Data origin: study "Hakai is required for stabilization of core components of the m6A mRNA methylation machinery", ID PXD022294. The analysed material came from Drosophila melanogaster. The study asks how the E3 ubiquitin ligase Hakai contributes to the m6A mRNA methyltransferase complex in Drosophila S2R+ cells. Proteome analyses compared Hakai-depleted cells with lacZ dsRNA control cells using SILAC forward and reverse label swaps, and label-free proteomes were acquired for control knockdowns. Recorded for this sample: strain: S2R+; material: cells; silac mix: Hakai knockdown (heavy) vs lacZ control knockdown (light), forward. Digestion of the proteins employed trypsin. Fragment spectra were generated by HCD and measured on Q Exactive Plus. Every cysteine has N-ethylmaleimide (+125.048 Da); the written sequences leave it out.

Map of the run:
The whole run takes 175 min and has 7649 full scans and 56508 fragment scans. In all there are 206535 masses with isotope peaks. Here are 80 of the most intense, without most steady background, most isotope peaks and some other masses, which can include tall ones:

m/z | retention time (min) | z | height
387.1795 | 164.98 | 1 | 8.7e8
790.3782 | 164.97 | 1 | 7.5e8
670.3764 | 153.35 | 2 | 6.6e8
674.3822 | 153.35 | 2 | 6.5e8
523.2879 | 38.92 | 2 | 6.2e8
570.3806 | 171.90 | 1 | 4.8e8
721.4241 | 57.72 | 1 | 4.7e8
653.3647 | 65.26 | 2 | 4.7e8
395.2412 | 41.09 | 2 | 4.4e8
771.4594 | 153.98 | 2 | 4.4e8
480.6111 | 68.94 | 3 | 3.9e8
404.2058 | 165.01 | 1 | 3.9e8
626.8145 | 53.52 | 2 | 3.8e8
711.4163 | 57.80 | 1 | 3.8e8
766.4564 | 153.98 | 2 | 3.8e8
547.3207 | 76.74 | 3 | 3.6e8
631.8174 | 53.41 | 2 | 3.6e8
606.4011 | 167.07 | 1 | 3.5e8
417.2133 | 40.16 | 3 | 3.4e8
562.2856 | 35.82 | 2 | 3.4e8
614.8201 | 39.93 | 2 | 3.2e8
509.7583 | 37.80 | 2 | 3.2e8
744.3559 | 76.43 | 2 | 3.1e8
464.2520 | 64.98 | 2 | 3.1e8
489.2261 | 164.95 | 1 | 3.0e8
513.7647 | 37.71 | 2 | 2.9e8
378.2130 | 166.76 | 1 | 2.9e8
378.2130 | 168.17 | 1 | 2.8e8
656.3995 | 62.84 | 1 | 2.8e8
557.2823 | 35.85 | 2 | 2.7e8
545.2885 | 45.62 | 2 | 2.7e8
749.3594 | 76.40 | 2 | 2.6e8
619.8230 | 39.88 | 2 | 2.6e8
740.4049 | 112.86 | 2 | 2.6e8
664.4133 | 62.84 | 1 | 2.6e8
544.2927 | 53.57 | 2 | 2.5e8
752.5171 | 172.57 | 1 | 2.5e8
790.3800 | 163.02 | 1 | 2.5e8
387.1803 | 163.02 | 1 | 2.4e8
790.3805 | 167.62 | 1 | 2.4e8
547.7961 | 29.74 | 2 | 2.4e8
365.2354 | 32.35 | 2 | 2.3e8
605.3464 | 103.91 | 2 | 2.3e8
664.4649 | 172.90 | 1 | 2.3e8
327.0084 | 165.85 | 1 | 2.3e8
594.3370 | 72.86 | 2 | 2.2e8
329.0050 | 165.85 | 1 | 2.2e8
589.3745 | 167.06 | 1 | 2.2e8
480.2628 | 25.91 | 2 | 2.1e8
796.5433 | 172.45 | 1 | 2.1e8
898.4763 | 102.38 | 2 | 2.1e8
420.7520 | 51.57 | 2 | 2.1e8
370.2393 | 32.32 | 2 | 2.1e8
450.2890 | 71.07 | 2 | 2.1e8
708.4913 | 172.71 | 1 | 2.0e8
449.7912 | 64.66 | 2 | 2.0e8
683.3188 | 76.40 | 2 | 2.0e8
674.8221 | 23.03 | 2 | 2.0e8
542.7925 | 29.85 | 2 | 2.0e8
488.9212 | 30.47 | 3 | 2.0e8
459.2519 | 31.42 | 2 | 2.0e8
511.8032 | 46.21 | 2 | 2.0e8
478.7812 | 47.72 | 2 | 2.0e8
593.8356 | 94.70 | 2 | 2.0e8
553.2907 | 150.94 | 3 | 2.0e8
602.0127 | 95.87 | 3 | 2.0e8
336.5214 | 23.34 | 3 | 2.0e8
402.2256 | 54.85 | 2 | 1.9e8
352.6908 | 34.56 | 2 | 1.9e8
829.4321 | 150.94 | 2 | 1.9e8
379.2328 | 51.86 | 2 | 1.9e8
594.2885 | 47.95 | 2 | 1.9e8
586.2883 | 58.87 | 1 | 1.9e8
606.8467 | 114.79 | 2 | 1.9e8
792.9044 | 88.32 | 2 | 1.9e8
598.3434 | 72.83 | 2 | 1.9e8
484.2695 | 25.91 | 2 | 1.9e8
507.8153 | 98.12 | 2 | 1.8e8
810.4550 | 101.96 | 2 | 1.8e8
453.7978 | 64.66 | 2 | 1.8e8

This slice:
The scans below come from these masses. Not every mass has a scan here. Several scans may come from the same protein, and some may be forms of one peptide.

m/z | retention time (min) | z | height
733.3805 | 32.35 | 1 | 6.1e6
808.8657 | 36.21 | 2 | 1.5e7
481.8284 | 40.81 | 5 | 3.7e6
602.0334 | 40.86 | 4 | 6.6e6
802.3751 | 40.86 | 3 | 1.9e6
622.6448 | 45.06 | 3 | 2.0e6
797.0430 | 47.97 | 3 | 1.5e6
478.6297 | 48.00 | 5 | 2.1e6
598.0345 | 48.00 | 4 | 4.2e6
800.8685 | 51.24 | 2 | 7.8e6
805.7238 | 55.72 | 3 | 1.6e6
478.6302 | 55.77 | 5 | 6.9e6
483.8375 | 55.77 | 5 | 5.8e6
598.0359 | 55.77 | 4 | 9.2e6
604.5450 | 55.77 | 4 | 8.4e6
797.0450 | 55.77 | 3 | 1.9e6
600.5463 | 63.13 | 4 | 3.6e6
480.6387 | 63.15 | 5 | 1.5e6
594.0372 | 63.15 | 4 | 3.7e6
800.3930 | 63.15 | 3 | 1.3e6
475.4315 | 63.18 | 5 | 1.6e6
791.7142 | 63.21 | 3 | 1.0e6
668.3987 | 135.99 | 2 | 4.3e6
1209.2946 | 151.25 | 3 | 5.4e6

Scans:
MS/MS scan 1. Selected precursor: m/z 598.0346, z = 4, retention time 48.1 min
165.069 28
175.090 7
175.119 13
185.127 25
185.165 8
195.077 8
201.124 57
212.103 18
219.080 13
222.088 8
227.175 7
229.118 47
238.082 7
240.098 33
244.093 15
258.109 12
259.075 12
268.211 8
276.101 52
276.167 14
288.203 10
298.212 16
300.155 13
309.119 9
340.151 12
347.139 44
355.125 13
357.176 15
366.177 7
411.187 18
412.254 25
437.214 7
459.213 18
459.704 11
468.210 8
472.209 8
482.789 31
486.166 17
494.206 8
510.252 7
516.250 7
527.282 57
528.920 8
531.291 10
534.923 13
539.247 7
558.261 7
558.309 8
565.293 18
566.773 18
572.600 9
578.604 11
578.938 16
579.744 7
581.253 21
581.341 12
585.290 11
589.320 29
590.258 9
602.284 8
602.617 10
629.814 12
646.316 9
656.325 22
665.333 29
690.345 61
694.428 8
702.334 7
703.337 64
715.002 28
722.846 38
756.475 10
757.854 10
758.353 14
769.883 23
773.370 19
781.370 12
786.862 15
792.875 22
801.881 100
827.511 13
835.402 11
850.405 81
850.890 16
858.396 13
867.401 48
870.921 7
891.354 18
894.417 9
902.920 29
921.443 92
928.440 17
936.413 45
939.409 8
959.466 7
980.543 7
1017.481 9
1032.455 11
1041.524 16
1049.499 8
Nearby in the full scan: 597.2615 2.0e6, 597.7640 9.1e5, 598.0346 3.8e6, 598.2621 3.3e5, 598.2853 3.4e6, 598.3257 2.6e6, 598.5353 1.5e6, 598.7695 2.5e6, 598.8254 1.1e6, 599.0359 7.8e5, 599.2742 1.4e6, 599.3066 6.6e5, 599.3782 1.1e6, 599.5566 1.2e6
Peptide candidates:
1) VEQDLAMGTDAEGEKIKDHM[+15.9949]R (confidence 99%)
Annotated peaks: 175.119 y1 | 201.124 a2 | 229.118 b2 | 240.098 int(AEG-H2O) | 258.109 int(AEG) | 300.155 int(DLA) | 340.151 b3-NH3 | 357.176 b3 | 459.213 y3 | 534.923 y14 3+ | 565.293 y9 2+ | 578.604 y15 3+ | 578.938 y15 3+ 13C | 585.290 b5 | 602.284 y16 3+ | 602.617 y16 3+ 13C | 629.814 y10 2+ | 656.325 b6 | 665.333 y11 2+ | 702.334 y5 | 722.846 y12 2+ | 769.883 y14-CH4SO 2+ | 773.370 y13 2+ | 792.875 y14-H2O 2+ | 801.881 y14 2+ | 835.402 y15-CH4SO 2+ | 858.396 y15-H2O 2+ | 867.401 y15 2+ | 870.921 y16-CH4SO 2+ | 902.920 y16 2+ | 959.466 y17 2+

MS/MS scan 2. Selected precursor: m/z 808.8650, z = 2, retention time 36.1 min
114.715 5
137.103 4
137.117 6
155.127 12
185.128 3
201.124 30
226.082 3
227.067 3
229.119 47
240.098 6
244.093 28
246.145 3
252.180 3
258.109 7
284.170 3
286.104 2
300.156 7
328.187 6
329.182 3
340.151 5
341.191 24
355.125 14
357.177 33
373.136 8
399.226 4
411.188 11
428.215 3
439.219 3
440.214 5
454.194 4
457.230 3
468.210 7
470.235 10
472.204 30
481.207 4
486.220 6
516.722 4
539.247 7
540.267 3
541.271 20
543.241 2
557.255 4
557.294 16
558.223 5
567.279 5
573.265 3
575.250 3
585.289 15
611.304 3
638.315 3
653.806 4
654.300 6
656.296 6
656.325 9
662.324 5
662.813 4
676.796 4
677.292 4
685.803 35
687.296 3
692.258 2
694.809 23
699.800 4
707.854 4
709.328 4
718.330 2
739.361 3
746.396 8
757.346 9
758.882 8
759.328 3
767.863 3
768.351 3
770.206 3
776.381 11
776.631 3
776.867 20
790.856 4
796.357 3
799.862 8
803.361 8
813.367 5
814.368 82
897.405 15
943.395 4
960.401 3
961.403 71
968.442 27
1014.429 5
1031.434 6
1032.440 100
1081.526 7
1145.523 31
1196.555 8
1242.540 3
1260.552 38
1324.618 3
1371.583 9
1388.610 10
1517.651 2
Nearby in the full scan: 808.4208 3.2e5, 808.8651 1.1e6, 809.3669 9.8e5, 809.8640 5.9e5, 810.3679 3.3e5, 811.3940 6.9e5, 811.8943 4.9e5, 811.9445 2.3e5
Against scan 1, this peptide measures about 772.39 Da lighter. The peaks in common include that scan's b2, b3, b5 and b6. Shifted by that mass, divided by the ion's charge: scan 1's y15 2+ to 481.207 (y9 2+ here), y16 2+ to 516.722 (y10 2+ here), y17 2+ to 573.265 (y11 2+ here).
Peptide candidates:
1) VEQDLAM[+15.9949]GTDAEGEK[+8.0142] (confidence 99%)
Annotated peaks: 137.117 y1-H2O | 155.127 y1 | 185.128 int(LA) | 201.124 a2 | 229.119 b2 | 240.098 int(EQ-H2O) | 244.093 int(QD) | 258.109 int(EQ) | 284.170 y2 | 300.156 int(DLA) | 329.182 a3 | 340.151 b3-NH3 | 341.191 y3 | 355.125 int(EQD-H2O) | 357.177 b3 | 373.136 int(EQD) | 428.215 int(QDLA) | 454.194 b4-H2O | 470.235 y4 | 472.204 b4 | 481.207 y9 2+ | 486.220 int(EQDL) | 516.722 y10 2+ | 541.271 y5 | 557.294 a5 | 567.279 b5-H2O | 573.265 y11 2+ | 585.289 b5 | 638.315 b6-H2O | 656.296 y6 | 656.325 b6 | 662.813 y13-CH4SO 2+ | 685.803 y13-H2O 2+ | 694.809 y13 2+ | 739.361 b7-CH4SO | 757.346 y7 | 759.328 y14 2+ | 776.867 precursor-CH4SO 2+ | 796.357 y8-H2O | 799.862 precursor-H2O 2+ | 803.361 b7 | 814.368 y8 | 897.405 y9-CH4SO | 943.395 y9-H2O | 961.403 y9 | 968.442 y10-CH4SO | 1014.429 y10-H2O | 1032.440 y10 | 1081.526 y11-CH4SO | 1145.523 y11 | 1196.555 y12-CH4SO | 1242.540 y12-H2O | 1260.552 y12 | 1324.618 y13-CH4SO | 1371.583 y13-NH3 | 1388.610 y13 | 1517.651 y14

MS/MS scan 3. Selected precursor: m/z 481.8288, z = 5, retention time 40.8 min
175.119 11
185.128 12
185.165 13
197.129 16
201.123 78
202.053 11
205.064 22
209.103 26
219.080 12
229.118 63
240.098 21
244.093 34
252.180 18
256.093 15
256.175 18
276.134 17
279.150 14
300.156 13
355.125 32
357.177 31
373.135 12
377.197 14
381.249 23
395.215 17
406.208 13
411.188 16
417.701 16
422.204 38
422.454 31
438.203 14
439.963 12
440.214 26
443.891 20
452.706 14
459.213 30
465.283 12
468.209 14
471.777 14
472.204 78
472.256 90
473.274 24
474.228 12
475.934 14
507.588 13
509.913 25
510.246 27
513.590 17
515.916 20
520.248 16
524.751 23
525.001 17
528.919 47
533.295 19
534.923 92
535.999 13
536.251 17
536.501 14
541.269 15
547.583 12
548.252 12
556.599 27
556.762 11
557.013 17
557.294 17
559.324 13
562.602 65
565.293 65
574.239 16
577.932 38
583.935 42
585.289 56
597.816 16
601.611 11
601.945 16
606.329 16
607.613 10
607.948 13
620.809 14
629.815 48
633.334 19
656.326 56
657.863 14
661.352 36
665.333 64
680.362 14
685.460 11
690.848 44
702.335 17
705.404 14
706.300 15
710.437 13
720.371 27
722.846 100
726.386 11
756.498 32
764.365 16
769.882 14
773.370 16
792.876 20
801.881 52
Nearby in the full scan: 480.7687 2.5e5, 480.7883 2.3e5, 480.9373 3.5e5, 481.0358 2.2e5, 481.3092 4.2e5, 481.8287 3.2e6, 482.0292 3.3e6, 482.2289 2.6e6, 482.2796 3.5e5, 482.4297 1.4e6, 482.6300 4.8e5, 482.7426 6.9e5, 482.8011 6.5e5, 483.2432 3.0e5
Against scan 1, this peptide measures about 16.00 Da heavier. The peaks in common include scan 1's y5, y9 2+, y10 2+, y11 2+, y12 2+, y13 2+, y14 2+ and y14 3+. Moved by the same mass, divided by the ion's charge: that scan's y15 3+ to 583.935, y16 3+ to 607.613.
Peptide candidates:
1) VEQDLAM[+15.9949]GTDAEGEKIKDHM[+15.9949]R (confidence 99%)
Annotated peaks: 175.119 y1 | 185.128 int(LA) | 201.123 a2 | 205.064 int(M[+15.9949]G) | 219.080 int(AM[+15.9949]) | 229.118 b2 | 244.093 int(QD) | 300.156 int(DLA) | 355.125 int(EQD-H2O) | 357.177 b3 | 373.135 int(EQD) | 377.197 y9 3+ | 395.215 y3-CH4SO | 443.891 y11 3+ | 459.213 y3 | 472.204 b4 | 472.256 y7 2+ | 515.916 y13 3+ | 533.295 y9-CH4SO 2+ | 534.923 y14 3+ | 557.294 a5 | 565.293 y9 2+ | 574.239 y4 | 583.935 y15 3+ | 585.289 b5 | 597.816 y10-CH4SO 2+ | 607.613 y16 3+ | 607.948 y16 3+ 13C | 620.809 y10-H2O 2+ | 629.815 y10 2+ | 633.334 y11-CH4SO 2+ | 656.326 b6 | 665.333 y11 2+ | 690.848 y12-CH4SO 2+ | 702.335 y5 | 722.846 y12 2+ | 764.365 y13-H2O 2+ | 769.882 y14-CH4SO 2+ | 773.370 y13 2+ | 792.876 y14-H2O 2+ | 801.881 y14 2+

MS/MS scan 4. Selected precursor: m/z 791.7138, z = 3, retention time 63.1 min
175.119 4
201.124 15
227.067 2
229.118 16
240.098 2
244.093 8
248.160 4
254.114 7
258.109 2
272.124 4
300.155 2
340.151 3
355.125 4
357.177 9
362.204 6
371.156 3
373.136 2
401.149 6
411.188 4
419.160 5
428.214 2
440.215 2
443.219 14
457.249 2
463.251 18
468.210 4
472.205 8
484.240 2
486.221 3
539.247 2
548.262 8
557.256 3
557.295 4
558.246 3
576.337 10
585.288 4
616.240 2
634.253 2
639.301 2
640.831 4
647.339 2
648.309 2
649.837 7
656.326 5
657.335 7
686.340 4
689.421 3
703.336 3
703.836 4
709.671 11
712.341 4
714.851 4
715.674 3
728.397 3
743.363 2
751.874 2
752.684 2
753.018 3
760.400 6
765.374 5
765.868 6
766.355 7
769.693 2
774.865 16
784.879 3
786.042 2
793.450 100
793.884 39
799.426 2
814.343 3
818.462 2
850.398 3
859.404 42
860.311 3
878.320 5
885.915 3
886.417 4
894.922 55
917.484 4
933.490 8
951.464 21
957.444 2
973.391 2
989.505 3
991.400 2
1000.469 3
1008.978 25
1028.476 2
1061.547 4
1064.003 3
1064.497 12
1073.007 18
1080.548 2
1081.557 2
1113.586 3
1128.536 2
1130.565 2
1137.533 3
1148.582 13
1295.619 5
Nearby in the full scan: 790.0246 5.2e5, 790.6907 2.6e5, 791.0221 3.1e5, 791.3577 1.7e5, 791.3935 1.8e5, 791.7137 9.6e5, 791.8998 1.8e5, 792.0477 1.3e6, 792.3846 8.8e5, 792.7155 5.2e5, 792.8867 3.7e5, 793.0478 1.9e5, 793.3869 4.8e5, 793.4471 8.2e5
Compared with scan 1, the neutral mass is about 15.99 Da lighter. The peaks in common include that scan's b2, b3, b5, b6 and y1. Shifted by that mass, divided by the ion's charge: scan 1's y3 to 443.219, y5 to 686.340, y9 2+ to 557.295, y11 2+ to 657.335, y12 2+ to 714.851.
Peptide candidates:
1) VEQDLAMGTDAEGEKIKDHMR (confidence 99%)
Annotated peaks: 175.119 y1 | 201.124 a2 | 229.118 b2 | 240.098 int(EQ-H2O) | 244.093 int(QD) | 258.109 int(EQ) | 300.155 int(DLA) | 340.151 b3-NH3 | 355.125 int(EQD-H2O) | 357.177 b3 | 373.136 int(EQD) | 428.214 int(QDLA) | 443.219 y3 | 472.205 b4 | 486.221 int(EQDL) | 557.295 y9 2+ | 558.246 y4 | 585.288 b5 | 639.301 b6-NH3 | 656.326 b6 | 657.335 y11 2+ | 686.340 y5 | 714.851 y12 2+ | 715.674 y19 3+ | 765.374 y13 2+ | 784.879 y14-H2O 2+ | 786.042 precursor-NH3 3+ | 793.884 y14 2+ | 799.426 y6 | 850.398 y15-H2O 2+ | 859.404 y15 2+ | 885.915 y16-H2O 2+ | 886.417 y16-NH3 2+ | 894.922 y16 2+ | 951.464 y17 2+ | 957.444 b18-NH3 2+ | 1000.469 y18-NH3 2+ | 1008.978 y18 2+ | 1064.003 y19-H2O 2+ | 1064.497 y19-NH3 2+ | 1073.007 y19 2+ | 1113.586 y9 | 1137.533 y20 2+

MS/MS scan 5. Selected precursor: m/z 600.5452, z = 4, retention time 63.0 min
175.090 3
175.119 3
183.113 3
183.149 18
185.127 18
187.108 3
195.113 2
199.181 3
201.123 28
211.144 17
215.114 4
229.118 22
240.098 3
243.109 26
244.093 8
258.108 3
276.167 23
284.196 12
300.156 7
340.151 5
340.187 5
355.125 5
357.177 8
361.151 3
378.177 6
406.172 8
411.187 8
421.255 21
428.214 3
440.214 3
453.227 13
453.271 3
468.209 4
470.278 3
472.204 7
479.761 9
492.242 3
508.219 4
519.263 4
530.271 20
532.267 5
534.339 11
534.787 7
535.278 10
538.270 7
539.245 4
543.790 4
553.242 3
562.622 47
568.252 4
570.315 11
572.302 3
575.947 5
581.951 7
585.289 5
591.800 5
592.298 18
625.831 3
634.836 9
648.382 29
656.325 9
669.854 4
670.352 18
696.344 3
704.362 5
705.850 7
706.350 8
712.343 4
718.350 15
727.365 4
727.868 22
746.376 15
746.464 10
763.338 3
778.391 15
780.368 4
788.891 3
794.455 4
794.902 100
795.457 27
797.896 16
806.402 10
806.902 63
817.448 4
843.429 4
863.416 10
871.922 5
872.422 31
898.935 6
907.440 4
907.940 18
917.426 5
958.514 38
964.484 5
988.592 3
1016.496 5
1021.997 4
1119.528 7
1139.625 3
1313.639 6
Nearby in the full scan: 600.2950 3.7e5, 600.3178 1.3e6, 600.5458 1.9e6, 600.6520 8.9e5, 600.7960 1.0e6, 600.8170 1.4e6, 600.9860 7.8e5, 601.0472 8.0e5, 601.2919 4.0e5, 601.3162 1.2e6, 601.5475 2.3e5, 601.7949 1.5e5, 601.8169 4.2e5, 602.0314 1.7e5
Compared with scan 4, this peptide measures about 26.03 Da heavier. Recurring here: that scan's b2, b3, b4, b5 and b6. Shifted by that mass, divided by the ion's charge: that scan's y9 to 1139.625, y9 2+ to 570.315, y11 2+ to 670.352, y12 2+ to 727.868, y13 2+ to 778.391.
Peptide candidates:
1) VEQDLAMGTDAEGEK[+8.0142]IK[+8.0142]DHMR[+10.0083] (confidence 99%)
Annotated peaks: 185.127 y1 | 201.123 a2 | 229.118 b2 | 240.098 int(AEG-H2O) | 258.108 int(AEG) | 300.156 int(DLA) | 340.151 b3-NH3 | 357.177 b3 | 428.214 int(QDLA) | 453.227 y3 | 472.204 b4 | 519.263 y13 3+ | 538.270 y14 3+ | 568.252 y4 | 570.315 y9 2+ | 581.951 y15 3+ | 585.289 b5 | 625.831 y10-H2O 2+ | 634.836 y10 2+ | 656.325 b6 | 670.352 y11 2+ | 704.362 y5 | 727.868 y12 2+ | 778.391 y13 2+ | 797.896 y14-H2O 2+ | 806.902 y14 2+ | 817.448 y6 | 863.416 y15-H2O 2+ | 872.422 y15 2+ | 898.935 y16-H2O 2+ | 907.940 y16 2+ | 964.484 y17 2+ | 1021.997 y18 2+ | 1139.625 y9

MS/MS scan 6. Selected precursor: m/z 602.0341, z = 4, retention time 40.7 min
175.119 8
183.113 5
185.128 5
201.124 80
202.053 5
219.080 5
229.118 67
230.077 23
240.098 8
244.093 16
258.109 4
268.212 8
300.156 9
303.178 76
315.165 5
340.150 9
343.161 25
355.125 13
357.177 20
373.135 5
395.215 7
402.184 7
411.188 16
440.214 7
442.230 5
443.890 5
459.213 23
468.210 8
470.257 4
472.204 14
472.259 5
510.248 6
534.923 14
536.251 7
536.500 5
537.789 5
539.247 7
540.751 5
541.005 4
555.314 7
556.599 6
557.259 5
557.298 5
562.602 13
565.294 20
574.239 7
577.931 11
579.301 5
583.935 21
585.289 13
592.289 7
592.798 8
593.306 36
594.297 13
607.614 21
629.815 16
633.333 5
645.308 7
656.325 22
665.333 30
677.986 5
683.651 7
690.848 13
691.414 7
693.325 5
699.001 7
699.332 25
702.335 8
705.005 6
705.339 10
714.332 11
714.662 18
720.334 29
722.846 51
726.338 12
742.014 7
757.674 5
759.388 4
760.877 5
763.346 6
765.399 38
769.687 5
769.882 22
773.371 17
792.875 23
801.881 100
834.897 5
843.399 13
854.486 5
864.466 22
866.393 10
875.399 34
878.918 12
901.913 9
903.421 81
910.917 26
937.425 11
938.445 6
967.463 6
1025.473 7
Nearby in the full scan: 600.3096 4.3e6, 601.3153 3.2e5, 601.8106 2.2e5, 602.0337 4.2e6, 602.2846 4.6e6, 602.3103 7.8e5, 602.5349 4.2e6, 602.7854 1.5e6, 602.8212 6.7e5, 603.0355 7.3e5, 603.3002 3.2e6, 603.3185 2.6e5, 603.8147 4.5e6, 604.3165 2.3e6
The same neutral mass as scan 3, at another charge and at about the same time. Shared peaks include that scan's y11 2+, y11 3+, y12 2+, y13 2+, y14 2+, y14 3+, y15 3+ and y16 3+.
Peptide candidates:
1) VEQDLAM[+15.9949]GTDAEGEKIKDHM[+15.9949]R (confidence 99%)
Annotated peaks: 175.119 y1 | 185.128 int(LA) | 201.124 a2 | 219.080 int(AM[+15.9949]) | 229.118 b2 | 240.098 int(EQ-H2O) | 244.093 int(QD) | 258.109 int(EQ) | 300.156 int(DLA) | 315.165 int(GEK) | 340.150 b3-NH3 | 343.161 y5-NH3 2+ | 355.125 int(EQD-H2O) | 357.177 b3 | 373.135 int(EQD) | 395.215 y3-CH4SO | 443.890 y11 3+ | 459.213 y3 | 472.204 b4 | 472.259 y7 2+ | 534.923 y14 3+ | 565.294 y9 2+ | 574.239 y4 | 583.935 y15 3+ | 585.289 b5 | 607.614 y16 3+ | 629.815 y10 2+ | 633.333 y11-CH4SO 2+ | 645.308 y17 3+ | 656.325 b6 | 665.333 y11 2+ | 683.651 y18 3+ | 690.848 y12-CH4SO 2+ | 702.335 y5 | 714.332 y12-NH3 2+ | 722.846 y12 2+ | 726.338 y19 3+ | 769.882 y14-CH4SO 2+ | 773.371 y13 2+ | 792.875 y14-H2O 2+ | 801.881 y14 2+ | 843.399 y15-CH4SO 2+ | 866.393 y15-H2O 2+ | 875.399 y15 2+ | 878.918 y16-CH4SO 2+ | 901.913 y16-H2O 2+ | 910.917 y16 2+ | 967.463 y17 2+

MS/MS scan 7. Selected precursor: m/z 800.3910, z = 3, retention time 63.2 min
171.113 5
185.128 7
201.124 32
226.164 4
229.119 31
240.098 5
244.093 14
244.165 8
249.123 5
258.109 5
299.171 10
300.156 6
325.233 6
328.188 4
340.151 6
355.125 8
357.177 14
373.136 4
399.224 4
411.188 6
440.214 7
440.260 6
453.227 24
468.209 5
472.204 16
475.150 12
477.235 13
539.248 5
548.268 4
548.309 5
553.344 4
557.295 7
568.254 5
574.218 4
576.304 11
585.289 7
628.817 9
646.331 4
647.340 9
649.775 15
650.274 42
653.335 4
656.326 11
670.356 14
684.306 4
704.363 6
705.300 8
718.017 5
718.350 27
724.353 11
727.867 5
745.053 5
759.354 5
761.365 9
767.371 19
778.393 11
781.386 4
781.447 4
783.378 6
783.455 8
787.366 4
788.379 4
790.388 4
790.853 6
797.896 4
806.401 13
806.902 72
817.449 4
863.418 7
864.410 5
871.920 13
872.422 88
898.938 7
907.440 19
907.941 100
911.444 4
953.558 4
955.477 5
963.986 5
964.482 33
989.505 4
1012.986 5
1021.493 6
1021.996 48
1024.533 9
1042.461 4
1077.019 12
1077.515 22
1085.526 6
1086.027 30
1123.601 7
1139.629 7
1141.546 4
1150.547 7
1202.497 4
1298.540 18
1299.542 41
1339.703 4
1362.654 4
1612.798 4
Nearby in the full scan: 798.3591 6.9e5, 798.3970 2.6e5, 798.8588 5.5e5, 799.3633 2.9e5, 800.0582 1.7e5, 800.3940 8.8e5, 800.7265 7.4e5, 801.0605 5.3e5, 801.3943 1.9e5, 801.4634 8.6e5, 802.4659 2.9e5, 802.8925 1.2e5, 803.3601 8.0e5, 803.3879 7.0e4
The same neutral mass as scan 5, in a different charge state and at about the same time. Recurring here: scan 5's y11 2+, y12 2+, y13 2+, y14 2+, y15 2+, y16 2+, y17 2+ and y18 2+.
Peptide candidates:
1) VEQDLAMGTDAEGEK[+8.0142]IK[+8.0142]DHMR[+10.0083] (confidence 99%)
Annotated peaks: 185.128 y1 | 201.124 a2 | 229.119 b2 | 240.098 int(EQ-H2O) | 244.093 int(QD) | 258.109 int(EQ) | 300.156 int(DLA) | 340.151 b3-NH3 | 355.125 int(EQD-H2O) | 357.177 b3 | 373.136 int(EQD) | 453.227 y3 | 472.204 b4 | 557.295 a5 | 568.254 y4 | 585.289 b5 | 656.326 b6 | 670.356 y11 2+ | 704.363 y5 | 724.353 y19 3+ | 727.867 y12 2+ | 767.371 y20 3+ | 778.393 y13 2+ | 787.366 b7 | 797.896 y14-H2O 2+ | 806.902 y14 2+ | 817.449 y6 | 863.418 y15-H2O 2+ | 872.422 y15 2+ | 898.938 y16-H2O 2+ | 907.941 y16 2+ | 953.558 y7 | 955.477 y17-H2O 2+ | 964.482 y17 2+ | 1012.986 y18-H2O 2+ | 1021.996 y18 2+ | 1042.461 b10-H2O | 1077.019 y19-H2O 2+ | 1077.515 y19-NH3 2+ | 1086.027 y19 2+ | 1139.629 y9 | 1141.546 y20-H2O 2+ | 1150.547 y20 2+ | 1299.542 b13-H2O | 1339.703 y11 | 1612.798 y14

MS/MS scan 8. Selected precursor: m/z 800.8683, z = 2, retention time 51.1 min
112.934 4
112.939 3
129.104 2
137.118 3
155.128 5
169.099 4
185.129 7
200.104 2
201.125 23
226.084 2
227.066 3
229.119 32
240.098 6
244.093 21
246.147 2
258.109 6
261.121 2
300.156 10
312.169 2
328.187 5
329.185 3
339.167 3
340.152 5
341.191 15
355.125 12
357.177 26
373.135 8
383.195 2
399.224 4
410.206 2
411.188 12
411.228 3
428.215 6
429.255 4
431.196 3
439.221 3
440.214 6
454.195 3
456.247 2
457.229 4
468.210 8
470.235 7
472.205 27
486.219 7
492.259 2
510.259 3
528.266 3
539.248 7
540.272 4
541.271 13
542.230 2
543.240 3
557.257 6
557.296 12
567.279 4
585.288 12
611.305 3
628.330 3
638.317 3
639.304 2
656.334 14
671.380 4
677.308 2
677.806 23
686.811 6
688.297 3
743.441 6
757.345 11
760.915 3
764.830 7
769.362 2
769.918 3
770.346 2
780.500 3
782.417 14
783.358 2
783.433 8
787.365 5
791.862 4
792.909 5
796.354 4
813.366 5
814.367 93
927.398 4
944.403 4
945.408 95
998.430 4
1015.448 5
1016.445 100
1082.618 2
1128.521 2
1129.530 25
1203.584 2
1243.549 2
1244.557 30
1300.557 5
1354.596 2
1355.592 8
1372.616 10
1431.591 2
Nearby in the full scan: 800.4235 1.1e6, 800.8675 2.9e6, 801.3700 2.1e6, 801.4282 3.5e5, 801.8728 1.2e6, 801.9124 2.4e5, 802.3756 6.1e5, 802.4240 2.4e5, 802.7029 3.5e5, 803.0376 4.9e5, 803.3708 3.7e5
Against scan 2, this peptide measures about 15.99 Da lighter. Shared peaks include that scan's b4, b5, y1, y3, y4, y5, y7 and y8. Shifted by that mass: scan 2's b7 to 787.365, y9 to 945.408, y10 to 1016.445, y11 to 1129.530, y12 to 1244.557.
Peptide candidates:
1) VEQDLAMGTDAEGEK[+8.0142] (confidence 99%)
Annotated peaks: 137.118 y1-H2O | 155.128 y1 | 185.129 int(LA) | 201.125 a2 | 229.119 b2 | 240.098 int(EQ-H2O) | 244.093 int(QD) | 258.109 int(EQ) | 300.156 int(DLA) | 329.185 a3 | 339.167 b3-H2O | 340.152 b3-NH3 | 341.191 y3 | 355.125 int(EQD-H2O) | 357.177 b3 | 373.135 int(EQD) | 428.215 int(QDLA) | 431.196 int(DLAM) | 454.195 b4-H2O | 470.235 y4 | 472.205 b4 | 486.219 int(EQDL) | 541.271 y5 | 557.296 a5 | 567.279 b5-H2O | 585.288 b5 | 638.317 b6-H2O | 639.304 b6-NH3 | 677.806 y13-H2O 2+ | 686.811 y13 2+ | 757.345 y7 | 769.362 b7-H2O | 770.346 b7-NH3 | 787.365 b7 | 791.862 precursor-H2O 2+ | 796.354 y8-H2O | 814.367 y8 | 927.398 y9-H2O | 945.408 y9 | 998.430 y10-H2O | 1016.445 y10 | 1129.530 y11 | 1244.557 y12 | 1354.596 y13-H2O | 1355.592 y13-NH3 | 1372.616 y13

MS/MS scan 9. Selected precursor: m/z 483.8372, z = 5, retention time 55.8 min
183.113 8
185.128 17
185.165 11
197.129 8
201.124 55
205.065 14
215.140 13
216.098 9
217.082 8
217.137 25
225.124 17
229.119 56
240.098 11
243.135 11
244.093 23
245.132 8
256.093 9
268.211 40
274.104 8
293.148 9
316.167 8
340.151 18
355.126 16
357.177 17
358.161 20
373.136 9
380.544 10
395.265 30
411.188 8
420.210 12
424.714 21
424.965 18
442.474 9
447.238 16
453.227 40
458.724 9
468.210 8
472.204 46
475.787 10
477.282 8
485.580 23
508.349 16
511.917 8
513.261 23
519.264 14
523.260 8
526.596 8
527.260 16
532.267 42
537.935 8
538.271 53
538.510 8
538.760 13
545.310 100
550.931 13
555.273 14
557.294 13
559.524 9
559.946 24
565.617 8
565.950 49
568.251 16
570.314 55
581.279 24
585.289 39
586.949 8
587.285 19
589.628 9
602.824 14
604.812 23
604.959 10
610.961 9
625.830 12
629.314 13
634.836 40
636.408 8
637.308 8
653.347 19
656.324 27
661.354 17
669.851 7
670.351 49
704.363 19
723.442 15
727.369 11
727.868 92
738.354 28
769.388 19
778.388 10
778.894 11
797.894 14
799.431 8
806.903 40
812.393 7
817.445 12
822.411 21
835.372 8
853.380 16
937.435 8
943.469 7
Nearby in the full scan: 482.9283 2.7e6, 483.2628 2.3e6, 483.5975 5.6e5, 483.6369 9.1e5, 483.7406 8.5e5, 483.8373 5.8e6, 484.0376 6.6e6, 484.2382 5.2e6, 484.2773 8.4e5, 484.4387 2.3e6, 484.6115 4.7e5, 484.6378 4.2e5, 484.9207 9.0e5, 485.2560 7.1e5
Compared with scan 5, the neutral mass is about 16.00 Da heavier. Shared peaks include that scan's y9 2+, y10 2+, y11 2+, y12 2+, y13 2+, y13 3+, y14 2+ and y14 3+. Shifted by that mass, divided by the ion's charge: scan 5's y15 3+ to 587.285.
Peptide candidates:
1) VEQDLAM[+15.9949]GTDAEGEK[+8.0142]IK[+8.0142]DHMR[+10.0083] (confidence 99%)
Annotated peaks: 185.128 y1 | 201.124 a2 | 205.065 int(M[+15.9949]G) | 216.098 int(QD-CO) | 217.082 int(TD) | 229.119 b2 | 244.093 int(QD) | 256.093 int(GTD-H2O) | 274.104 int(GTD) | 316.167 y2 | 340.151 b3-NH3 | 355.126 int(EQD-H2O) | 357.177 b3 | 373.136 int(EQD) | 380.544 y9 3+ | 447.238 y11 3+ | 453.227 y3 | 472.204 b4 | 477.282 y7 2+ | 485.580 y12 3+ | 519.264 y13 3+ | 538.271 y14 3+ | 557.294 a5 | 568.251 y4 | 570.314 y9 2+ | 585.289 b5 | 587.285 y15 3+ | 610.961 y16 3+ | 625.830 y10-H2O 2+ | 634.836 y10 2+ | 656.324 b6 | 661.354 y11-H2O 2+ | 670.351 y11 2+ | 704.363 y5 | 727.868 y12 2+ | 769.388 y13-H2O 2+ | 778.388 y13 2+ | 778.894 y13 2+ 13C | 797.894 y14-H2O 2+ | 799.431 y6-H2O | 806.903 y14 2+ | 817.445 y6

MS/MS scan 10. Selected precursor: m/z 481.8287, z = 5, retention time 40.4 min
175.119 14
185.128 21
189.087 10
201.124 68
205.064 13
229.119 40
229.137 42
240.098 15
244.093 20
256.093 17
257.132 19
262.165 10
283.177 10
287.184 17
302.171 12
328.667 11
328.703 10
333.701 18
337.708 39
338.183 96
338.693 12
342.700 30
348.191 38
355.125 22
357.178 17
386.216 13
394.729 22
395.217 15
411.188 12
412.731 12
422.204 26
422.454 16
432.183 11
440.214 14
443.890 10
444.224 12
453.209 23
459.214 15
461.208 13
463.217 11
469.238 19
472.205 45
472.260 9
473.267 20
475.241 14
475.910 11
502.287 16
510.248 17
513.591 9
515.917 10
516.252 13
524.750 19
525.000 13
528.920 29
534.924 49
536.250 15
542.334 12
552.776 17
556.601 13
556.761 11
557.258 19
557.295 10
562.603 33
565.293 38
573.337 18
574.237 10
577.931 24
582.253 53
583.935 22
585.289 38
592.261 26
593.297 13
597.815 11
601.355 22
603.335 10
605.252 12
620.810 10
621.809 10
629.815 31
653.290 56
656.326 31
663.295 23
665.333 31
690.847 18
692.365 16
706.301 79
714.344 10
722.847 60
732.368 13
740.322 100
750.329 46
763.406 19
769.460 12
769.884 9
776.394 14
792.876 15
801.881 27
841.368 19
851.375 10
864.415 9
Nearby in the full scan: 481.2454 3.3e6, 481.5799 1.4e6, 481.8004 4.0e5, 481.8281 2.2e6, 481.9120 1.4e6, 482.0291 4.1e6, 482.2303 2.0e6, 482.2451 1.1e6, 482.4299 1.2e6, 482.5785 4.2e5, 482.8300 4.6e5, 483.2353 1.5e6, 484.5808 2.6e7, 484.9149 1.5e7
Same neutral mass as scan 6, in a different charge state and at about the same time. Recurring here: scan 6's y9 2+, y10 2+, y11 2+, y11 3+, y12 2+, y14 2+, y14 3+ and y15 3+.
Peptide candidates:
1) VEQDLAM[+15.9949]GTDAEGEKIKDHM[+15.9949]R (confidence 99%)
Annotated peaks: 175.119 y1 | 201.124 a2 | 229.119 b2 | 357.178 b3 | 395.217 y3-CH4SO | 443.890 y11 3+ | 444.224 y11 3+ 13C | 459.214 y3 | 472.205 b4 | 472.260 y7 2+ | 515.917 y13 3+ | 516.252 y13 3+ 13C | 534.924 y14 3+ | 557.295 a5 | 565.293 y9 2+ | 574.237 y4 | 583.935 y15 3+ | 585.289 b5 | 597.815 y10-CH4SO 2+ | 620.810 y10-H2O 2+ | 629.815 y10 2+ | 656.326 b6 | 665.333 y11 2+ | 690.847 y12-CH4SO 2+ | 722.847 y12 2+ | 769.884 y14-CH4SO 2+ | 792.876 y14-H2O 2+ | 801.881 y14 2+

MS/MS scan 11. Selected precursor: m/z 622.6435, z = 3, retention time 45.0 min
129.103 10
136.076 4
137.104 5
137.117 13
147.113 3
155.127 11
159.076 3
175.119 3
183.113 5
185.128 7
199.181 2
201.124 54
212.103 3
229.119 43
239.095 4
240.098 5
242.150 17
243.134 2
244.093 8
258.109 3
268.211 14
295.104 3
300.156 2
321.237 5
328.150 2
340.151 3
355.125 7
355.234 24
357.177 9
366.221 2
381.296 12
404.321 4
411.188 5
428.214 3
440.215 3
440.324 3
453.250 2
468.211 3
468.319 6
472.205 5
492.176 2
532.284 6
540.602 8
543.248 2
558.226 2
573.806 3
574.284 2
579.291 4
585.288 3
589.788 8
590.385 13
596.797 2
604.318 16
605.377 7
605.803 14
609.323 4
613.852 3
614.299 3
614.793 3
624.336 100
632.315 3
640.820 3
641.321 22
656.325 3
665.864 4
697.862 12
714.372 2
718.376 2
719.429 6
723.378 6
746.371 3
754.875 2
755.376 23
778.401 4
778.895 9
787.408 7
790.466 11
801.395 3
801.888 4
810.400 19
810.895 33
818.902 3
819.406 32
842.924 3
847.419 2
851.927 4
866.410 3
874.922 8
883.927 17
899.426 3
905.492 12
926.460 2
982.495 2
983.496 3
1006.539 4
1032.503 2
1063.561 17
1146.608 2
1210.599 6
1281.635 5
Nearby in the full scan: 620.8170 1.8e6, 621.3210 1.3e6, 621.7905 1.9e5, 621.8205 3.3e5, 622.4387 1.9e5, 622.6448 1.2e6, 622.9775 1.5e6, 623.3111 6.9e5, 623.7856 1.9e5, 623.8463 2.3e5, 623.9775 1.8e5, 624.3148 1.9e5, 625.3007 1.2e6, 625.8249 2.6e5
Compared with scan 2, the neutral mass is about 249.19 Da heavier. Recurring here: scan 2's b2, b3, b4, b5, b6 and y1. Moved by the same mass: scan 2's y3 to 590.385 (y5 here), y4 to 719.429 (y6 here), y5 to 790.466 (y7 here), y6 to 905.492 (y8 here), y7 to 1006.539 (y9 here).
Peptide candidates:
1) VEQDLAM[+15.9949]GTDAEGEK[+8.0142]IK[+8.0142] (confidence 99%)
Annotated peaks: 137.117 y1-H2O | 155.127 y1 | 159.076 int(GT) | 185.128 int(LA) | 201.124 a2 | 229.119 b2 | 240.098 int(EQ-H2O) | 244.093 int(QD) | 258.109 int(EQ) | 268.211 y2 | 300.156 int(DLA) | 340.151 b3-NH3 | 357.177 b3 | 404.321 y3 | 428.214 int(QDLA) | 453.250 y8 2+ | 472.205 b4 | 532.284 y10 2+ | 573.806 y11-CH4SO 2+ | 585.288 b5 | 590.385 y5 | 596.797 y11-H2O 2+ | 605.803 y11 2+ | 609.323 y12-CH4SO 2+ | 632.315 y12-H2O 2+ | 641.321 y12 2+ | 656.325 b6 | 665.864 y13-CH4SO 2+ | 697.862 y13 2+ | 719.429 y6 | 723.378 y14-CH4SO 2+ | 746.371 y14-H2O 2+ | 755.376 y14 2+ | 787.408 y15-CH4SO 2+ | 790.466 y7 | 810.400 y15-H2O 2+ | 810.895 y15-NH3 2+ | 819.406 y15 2+ | 851.927 y16-CH4SO 2+ | 874.922 y16-H2O 2+ | 883.927 y16 2+ | 905.492 y8 | 1006.539 y9 | 1063.561 y10 | 1210.599 y11 | 1281.635 y12

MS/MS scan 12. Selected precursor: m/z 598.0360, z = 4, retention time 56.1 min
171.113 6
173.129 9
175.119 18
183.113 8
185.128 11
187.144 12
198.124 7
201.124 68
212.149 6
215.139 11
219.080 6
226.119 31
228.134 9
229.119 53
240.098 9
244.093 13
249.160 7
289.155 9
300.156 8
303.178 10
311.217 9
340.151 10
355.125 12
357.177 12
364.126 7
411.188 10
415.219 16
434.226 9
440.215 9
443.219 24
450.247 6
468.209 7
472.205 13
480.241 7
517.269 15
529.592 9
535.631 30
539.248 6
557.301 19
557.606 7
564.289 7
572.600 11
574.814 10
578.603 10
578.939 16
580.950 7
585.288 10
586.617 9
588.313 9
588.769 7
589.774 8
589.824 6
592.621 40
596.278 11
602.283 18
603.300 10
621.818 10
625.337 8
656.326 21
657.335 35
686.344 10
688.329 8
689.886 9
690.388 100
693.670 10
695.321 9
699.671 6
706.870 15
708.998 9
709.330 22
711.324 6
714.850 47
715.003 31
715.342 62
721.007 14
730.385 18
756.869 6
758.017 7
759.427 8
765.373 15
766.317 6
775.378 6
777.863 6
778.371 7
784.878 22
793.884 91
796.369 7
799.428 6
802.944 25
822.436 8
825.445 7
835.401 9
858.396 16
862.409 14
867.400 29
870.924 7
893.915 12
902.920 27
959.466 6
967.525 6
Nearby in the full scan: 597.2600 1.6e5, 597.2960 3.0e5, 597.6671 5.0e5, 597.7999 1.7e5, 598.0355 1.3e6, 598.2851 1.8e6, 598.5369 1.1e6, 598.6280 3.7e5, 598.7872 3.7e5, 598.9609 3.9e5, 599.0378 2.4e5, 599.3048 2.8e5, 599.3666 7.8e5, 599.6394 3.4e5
Same precursor as scan 1, but 8 min later. A modification may sit on another residue here, which would move the fragments between the two sites. Recurring here: scan 1's b5, b6, y1, y15 2+, y15 3+, y16 2+, y16 3+ and y17 2+.
Peptide candidates:
1) VEQDLAM[+15.9949]GTDAEGEKIKDHMR (confidence 99%)
Annotated peaks: 175.119 y1 | 185.128 int(LA) | 201.124 a2 | 219.080 int(AM[+15.9949]) | 229.119 b2 | 244.093 int(QD) | 300.156 int(DLA) | 340.151 b3-NH3 | 357.177 b3 | 443.219 y3 | 472.205 b4 | 529.592 y14 3+ | 557.301 y9 2+ | 578.603 y15 3+ | 578.939 y15 3+ 13C | 585.288 b5 | 602.283 y16 3+ | 621.818 y10 2+ | 656.326 b6 | 657.335 y11 2+ | 686.344 y5 | 695.321 b19 3+ | 714.850 y12 2+ | 721.007 y19 3+ | 765.373 y13 2+ | 784.878 y14-H2O 2+ | 793.884 y14 2+ | 799.428 y6 | 835.401 y15-CH4SO 2+ | 858.396 y15-H2O 2+ | 867.400 y15 2+ | 870.924 y16-CH4SO 2+ | 893.915 y16-H2O 2+ | 902.920 y16 2+ | 959.466 y17 2+

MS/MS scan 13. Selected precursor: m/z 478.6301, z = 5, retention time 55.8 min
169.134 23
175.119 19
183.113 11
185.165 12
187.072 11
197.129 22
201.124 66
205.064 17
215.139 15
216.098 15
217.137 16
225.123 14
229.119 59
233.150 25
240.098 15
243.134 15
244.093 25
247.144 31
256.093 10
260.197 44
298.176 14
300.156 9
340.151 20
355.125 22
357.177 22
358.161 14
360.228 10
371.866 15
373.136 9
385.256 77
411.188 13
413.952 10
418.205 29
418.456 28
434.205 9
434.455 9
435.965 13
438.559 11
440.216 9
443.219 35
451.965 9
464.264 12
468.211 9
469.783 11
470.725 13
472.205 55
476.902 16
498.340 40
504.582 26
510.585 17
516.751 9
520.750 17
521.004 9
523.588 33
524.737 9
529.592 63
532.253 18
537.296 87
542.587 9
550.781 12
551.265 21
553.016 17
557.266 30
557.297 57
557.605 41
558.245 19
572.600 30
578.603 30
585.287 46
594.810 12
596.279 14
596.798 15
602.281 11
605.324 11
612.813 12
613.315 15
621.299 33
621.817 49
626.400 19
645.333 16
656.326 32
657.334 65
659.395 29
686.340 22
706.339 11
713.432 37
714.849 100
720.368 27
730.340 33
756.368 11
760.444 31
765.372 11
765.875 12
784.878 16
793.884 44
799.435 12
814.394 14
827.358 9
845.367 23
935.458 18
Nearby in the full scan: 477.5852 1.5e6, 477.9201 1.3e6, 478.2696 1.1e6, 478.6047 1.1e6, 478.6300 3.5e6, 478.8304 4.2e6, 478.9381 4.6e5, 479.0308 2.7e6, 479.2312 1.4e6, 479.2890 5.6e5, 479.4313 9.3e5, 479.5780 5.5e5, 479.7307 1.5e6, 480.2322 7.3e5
The same neutral mass as scan 12, in a different charge state and at about the same time. The peaks in common include that scan's y10 2+, y11 2+, y12 2+, y13 2+, y14 2+, y14 3+, y15 3+ and y16 3+.
Peptide candidates:
1) VEQDLAM[+15.9949]GTDAEGEKIKDHMR (confidence 99%)
Annotated peaks: 175.119 y1 | 187.072 int(DA) | 201.124 a2 | 205.064 int(M[+15.9949]G) | 216.098 int(QD-CO) | 229.119 b2 | 244.093 int(QD) | 300.156 int(DLA) | 340.151 b3-NH3 | 355.125 int(EQD-H2O) | 357.177 b3 | 371.866 y9 3+ | 373.136 int(EQD) | 438.559 y11 3+ | 443.219 y3 | 464.264 y7 2+ | 472.205 b4 | 476.902 y12 3+ | 510.585 y13 3+ | 529.592 y14 3+ | 557.297 y9 2+ | 558.245 y4 | 578.603 y15 3+ | 585.287 b5 | 602.281 y16 3+ | 612.813 y10-H2O 2+ | 613.315 y10-H2O 2+ 13C | 621.817 y10 2+ | 656.326 b6 | 657.334 y11 2+ | 686.340 y5 | 706.339 y12-NH3 2+ | 714.849 y12 2+ | 756.368 y13-H2O 2+ | 765.372 y13 2+ | 765.875 y13 2+ 13C | 784.878 y14-H2O 2+ | 793.884 y14 2+

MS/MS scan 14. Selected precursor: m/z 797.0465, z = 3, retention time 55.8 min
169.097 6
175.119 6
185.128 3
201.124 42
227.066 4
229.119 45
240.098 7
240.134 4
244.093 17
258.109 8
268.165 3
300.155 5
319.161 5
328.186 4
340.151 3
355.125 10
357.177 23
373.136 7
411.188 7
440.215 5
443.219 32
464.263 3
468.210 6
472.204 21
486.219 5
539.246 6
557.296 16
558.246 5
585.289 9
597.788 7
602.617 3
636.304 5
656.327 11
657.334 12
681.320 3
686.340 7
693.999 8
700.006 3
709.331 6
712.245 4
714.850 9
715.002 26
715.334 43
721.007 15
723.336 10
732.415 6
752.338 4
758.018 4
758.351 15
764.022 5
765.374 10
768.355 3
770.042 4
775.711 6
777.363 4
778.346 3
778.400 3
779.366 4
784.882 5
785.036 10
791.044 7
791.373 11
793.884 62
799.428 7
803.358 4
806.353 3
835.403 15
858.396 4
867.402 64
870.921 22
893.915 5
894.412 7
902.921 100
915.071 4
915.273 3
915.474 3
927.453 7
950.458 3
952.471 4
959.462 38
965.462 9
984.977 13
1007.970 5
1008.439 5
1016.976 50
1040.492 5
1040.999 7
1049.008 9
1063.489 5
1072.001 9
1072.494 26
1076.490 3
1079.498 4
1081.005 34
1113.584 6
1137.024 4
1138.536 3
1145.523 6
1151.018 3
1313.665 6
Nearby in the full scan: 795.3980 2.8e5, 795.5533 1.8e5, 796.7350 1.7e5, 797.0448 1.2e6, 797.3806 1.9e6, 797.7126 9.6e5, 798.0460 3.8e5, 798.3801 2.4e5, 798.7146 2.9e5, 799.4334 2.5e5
Same neutral mass as scan 12, at another charge and at about the same time. Shared peaks include that scan's y11 2+, y12 2+, y13 2+, y14 2+, y15 2+, y16 2+, y17 2+ and y19 3+.
Peptide candidates:
1) VEQDLAM[+15.9949]GTDAEGEKIKDHMR (confidence 99%)
Annotated peaks: 175.119 y1 | 185.128 int(LA) | 201.124 a2 | 229.119 b2 | 240.098 int(EQ-H2O) | 244.093 int(QD) | 258.109 int(EQ) | 300.155 int(DLA) | 340.151 b3-NH3 | 355.125 int(EQD-H2O) | 357.177 b3 | 373.136 int(EQD) | 443.219 y3 | 464.263 y7 2+ | 472.204 b4 | 486.219 int(EQDL) | 557.296 y9 2+ | 558.246 y4 | 585.289 b5 | 656.327 b6 | 657.334 y11 2+ | 686.340 y5 | 714.850 y12 2+ | 721.007 y19 3+ | 764.022 y20 3+ | 765.374 y13 2+ | 775.711 precursor-CH4SO 3+ | 784.882 y14-H2O 2+ | 791.044 precursor-H2O 3+ | 791.373 precursor-NH3 3+ | 793.884 y14 2+ | 799.428 y6 | 803.358 b7 | 835.403 y15-CH4SO 2+ | 858.396 y15-H2O 2+ | 867.402 y15 2+ | 870.921 y16-CH4SO 2+ | 893.915 y16-H2O 2+ | 894.412 y16-NH3 2+ | 902.921 y16 2+ | 950.458 y17-H2O 2+ | 959.462 y17 2+ | 984.977 y18-CH4SO 2+ | 1007.970 y18-H2O 2+ | 1016.976 y18 2+ | 1049.008 y19-CH4SO 2+ | 1072.001 y19-H2O 2+ | 1072.494 y19-NH3 2+ | 1081.005 y19 2+ | 1113.584 y9 | 1137.024 y20-NH3 2+ | 1145.523 y20 2+ | 1313.665 y11

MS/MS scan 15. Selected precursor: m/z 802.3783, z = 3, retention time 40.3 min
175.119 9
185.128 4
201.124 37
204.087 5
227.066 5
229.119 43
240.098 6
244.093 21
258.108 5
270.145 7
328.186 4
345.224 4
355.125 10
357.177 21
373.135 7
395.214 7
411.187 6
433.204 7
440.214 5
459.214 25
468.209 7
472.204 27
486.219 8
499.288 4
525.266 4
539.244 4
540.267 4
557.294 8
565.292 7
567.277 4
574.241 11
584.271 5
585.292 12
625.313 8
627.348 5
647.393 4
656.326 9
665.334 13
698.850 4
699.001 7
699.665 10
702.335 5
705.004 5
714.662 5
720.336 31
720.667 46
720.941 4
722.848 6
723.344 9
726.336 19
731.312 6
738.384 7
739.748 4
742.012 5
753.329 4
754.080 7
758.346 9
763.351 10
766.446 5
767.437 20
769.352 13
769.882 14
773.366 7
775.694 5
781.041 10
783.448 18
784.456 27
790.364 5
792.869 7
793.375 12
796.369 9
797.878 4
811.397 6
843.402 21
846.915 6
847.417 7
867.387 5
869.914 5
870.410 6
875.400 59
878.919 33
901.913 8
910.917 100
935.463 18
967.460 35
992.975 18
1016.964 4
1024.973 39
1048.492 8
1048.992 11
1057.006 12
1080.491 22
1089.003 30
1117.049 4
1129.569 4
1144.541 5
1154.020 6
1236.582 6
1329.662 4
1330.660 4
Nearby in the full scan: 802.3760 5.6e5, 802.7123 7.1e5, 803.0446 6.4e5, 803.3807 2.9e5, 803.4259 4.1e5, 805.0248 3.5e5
The same neutral mass as scan 3, at another charge. Shared peaks include scan 3's y1, y3, y4, y5, y9 2+, y11 2+, y12 2+ and y13 2+.
Peptide candidates:
1) VEQDLAM[+15.9949]GTDAEGEKIKDHM[+15.9949]R (confidence 99%)
Annotated peaks: 175.119 y1 | 185.128 int(LA) | 201.124 a2 | 229.119 b2 | 240.098 int(EQ-H2O) | 244.093 int(QD) | 258.108 int(EQ) | 355.125 int(EQD-H2O) | 357.177 b3 | 373.135 int(EQD) | 395.214 y3-CH4SO | 459.214 y3 | 472.204 b4 | 486.219 int(EQDL) | 557.294 a5 | 565.292 y9 2+ | 567.277 b5-H2O | 574.241 y4 | 585.292 b5 | 656.326 b6 | 665.334 y11 2+ | 702.335 y5 | 722.848 y12 2+ | 723.344 y12 2+ 13C | 726.336 y19 3+ | 769.352 y20 3+ | 773.366 y13 2+ | 781.041 precursor-CH4SO 3+ | 792.869 y14-H2O 2+ | 793.375 y14-NH3 2+ | 796.369 precursor-H2O 3+ | 843.402 y15-CH4SO 2+ | 875.400 y15 2+ | 878.919 y16-CH4SO 2+ | 901.913 y16-H2O 2+ | 910.917 y16 2+ | 935.463 y17-CH4SO 2+ | 967.460 y17 2+ | 992.975 y18-CH4SO 2+ | 1024.973 y18 2+ | 1057.006 y19-CH4SO 2+ | 1080.491 y19-NH3 2+ | 1089.003 y19 2+ | 1129.569 y9 | 1329.662 y11 | 1330.660 y11 13C

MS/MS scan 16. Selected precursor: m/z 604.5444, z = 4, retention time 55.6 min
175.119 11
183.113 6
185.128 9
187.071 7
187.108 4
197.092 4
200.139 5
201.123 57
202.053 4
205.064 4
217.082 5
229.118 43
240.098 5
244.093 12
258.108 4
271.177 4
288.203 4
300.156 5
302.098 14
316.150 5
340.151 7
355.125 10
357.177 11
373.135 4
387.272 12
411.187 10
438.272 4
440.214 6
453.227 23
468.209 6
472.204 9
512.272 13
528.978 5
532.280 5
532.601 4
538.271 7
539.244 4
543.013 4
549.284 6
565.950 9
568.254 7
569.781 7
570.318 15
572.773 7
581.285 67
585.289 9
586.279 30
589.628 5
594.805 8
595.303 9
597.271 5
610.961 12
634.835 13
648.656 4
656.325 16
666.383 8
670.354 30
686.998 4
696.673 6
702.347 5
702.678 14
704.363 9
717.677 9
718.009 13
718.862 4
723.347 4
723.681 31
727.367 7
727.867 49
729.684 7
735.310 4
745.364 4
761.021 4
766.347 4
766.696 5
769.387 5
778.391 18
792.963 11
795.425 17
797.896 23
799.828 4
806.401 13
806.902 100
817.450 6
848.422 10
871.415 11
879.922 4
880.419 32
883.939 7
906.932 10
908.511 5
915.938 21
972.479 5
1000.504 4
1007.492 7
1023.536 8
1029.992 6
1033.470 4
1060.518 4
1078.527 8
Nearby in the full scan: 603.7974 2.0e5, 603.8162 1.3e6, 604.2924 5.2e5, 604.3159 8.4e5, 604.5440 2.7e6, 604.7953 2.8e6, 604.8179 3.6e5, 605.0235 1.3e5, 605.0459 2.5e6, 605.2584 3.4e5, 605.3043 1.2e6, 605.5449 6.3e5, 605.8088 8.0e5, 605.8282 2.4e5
The same neutral mass as scan 9, at another charge and at about the same time. Shared peaks include that scan's y9 2+, y10 2+, y11 2+, y12 2+, y13 2+, y14 2+, y14 3+ and y16 3+.
Peptide candidates:
1) VEQDLAM[+15.9949]GTDAEGEK[+8.0142]IK[+8.0142]DHMR[+10.0083] (confidence 99%)
Annotated peaks: 185.128 y1 | 187.071 int(DA) | 201.123 a2 | 205.064 int(M[+15.9949]G) | 217.082 int(TD) | 229.118 b2 | 240.098 int(EQ-H2O) | 244.093 int(QD) | 258.108 int(EQ) | 300.156 int(DLA) | 340.151 b3-NH3 | 355.125 int(EQD-H2O) | 357.177 b3 | 373.135 int(EQD) | 453.227 y3 | 472.204 b4 | 538.271 y14 3+ | 568.254 y4 | 570.318 y9 2+ | 585.289 b5 | 610.961 y16 3+ | 634.835 y10 2+ | 648.656 y17 3+ | 656.325 b6 | 670.354 y11 2+ | 686.998 y18 3+ | 704.363 y5 | 718.862 y12-H2O 2+ | 727.867 y12 2+ | 729.684 y19 3+ | 769.387 y13-H2O 2+ | 778.391 y13 2+ | 797.896 y14-H2O 2+ | 806.902 y14 2+ | 817.450 y6 | 848.422 y15-CH4SO 2+ | 871.415 y15-H2O 2+ | 880.419 y15 2+ | 883.939 y16-CH4SO 2+ | 906.932 y16-H2O 2+ | 915.938 y16 2+ | 972.479 y17 2+ | 1029.992 y18 2+

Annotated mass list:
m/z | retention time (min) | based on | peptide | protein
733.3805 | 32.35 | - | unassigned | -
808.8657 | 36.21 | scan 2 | VEQDLAM[+15.9949]GTDAEGEK[+8.0142] | Rop
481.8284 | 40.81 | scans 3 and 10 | VEQDLAM[+15.9949]GTDAEGEKIKDHM[+15.9949]R | Rop
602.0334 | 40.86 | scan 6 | VEQDLAM[+15.9949]GTDAEGEKIKDHM[+15.9949]R | Rop
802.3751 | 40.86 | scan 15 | VEQDLAM[+15.9949]GTDAEGEKIKDHM[+15.9949]R | Rop
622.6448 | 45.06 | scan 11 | VEQDLAM[+15.9949]GTDAEGEK[+8.0142]IK[+8.0142] | Rop
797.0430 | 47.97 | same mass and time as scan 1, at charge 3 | VEQDLAMGTDAEGEKIKDHM[+15.9949]R | Rop
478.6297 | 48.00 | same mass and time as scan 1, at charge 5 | VEQDLAMGTDAEGEKIKDHM[+15.9949]R | Rop
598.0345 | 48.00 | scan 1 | VEQDLAMGTDAEGEKIKDHM[+15.9949]R | Rop
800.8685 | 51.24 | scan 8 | VEQDLAMGTDAEGEK[+8.0142] | Rop
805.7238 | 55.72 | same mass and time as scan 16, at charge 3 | VEQDLAM[+15.9949]GTDAEGEK[+8.0142]IK[+8.0142]DHMR[+10.0083] | Rop
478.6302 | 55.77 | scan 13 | VEQDLAM[+15.9949]GTDAEGEKIKDHMR | Rop
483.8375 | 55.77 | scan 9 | VEQDLAM[+15.9949]GTDAEGEK[+8.0142]IK[+8.0142]DHMR[+10.0083] | Rop
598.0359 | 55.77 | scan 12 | VEQDLAM[+15.9949]GTDAEGEKIKDHMR | Rop
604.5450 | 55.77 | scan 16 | VEQDLAM[+15.9949]GTDAEGEK[+8.0142]IK[+8.0142]DHMR[+10.0083] | Rop
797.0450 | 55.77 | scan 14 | VEQDLAM[+15.9949]GTDAEGEKIKDHMR | Rop
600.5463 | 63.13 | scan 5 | VEQDLAMGTDAEGEK[+8.0142]IK[+8.0142]DHMR[+10.0083] | Rop
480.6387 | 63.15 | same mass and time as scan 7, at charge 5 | VEQDLAMGTDAEGEK[+8.0142]IK[+8.0142]DHMR[+10.0083] | Rop
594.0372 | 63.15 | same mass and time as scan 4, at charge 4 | VEQDLAMGTDAEGEKIKDHMR | Rop
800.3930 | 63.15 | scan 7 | VEQDLAMGTDAEGEK[+8.0142]IK[+8.0142]DHMR[+10.0083] | Rop
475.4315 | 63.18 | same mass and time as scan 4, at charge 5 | VEQDLAMGTDAEGEKIKDHMR | Rop
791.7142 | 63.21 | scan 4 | VEQDLAMGTDAEGEKIKDHMR | Rop
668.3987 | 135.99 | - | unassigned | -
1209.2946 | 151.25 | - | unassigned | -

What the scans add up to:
- Scans 1, 2, 3, 4, 5, 6, 7, 8, 9, 10, 11, 12, 13, 14, 15 and 16: 3 peptides of Protein ROP (Rop, Q07327). These scans cover residues 377-397 of its 597 residues.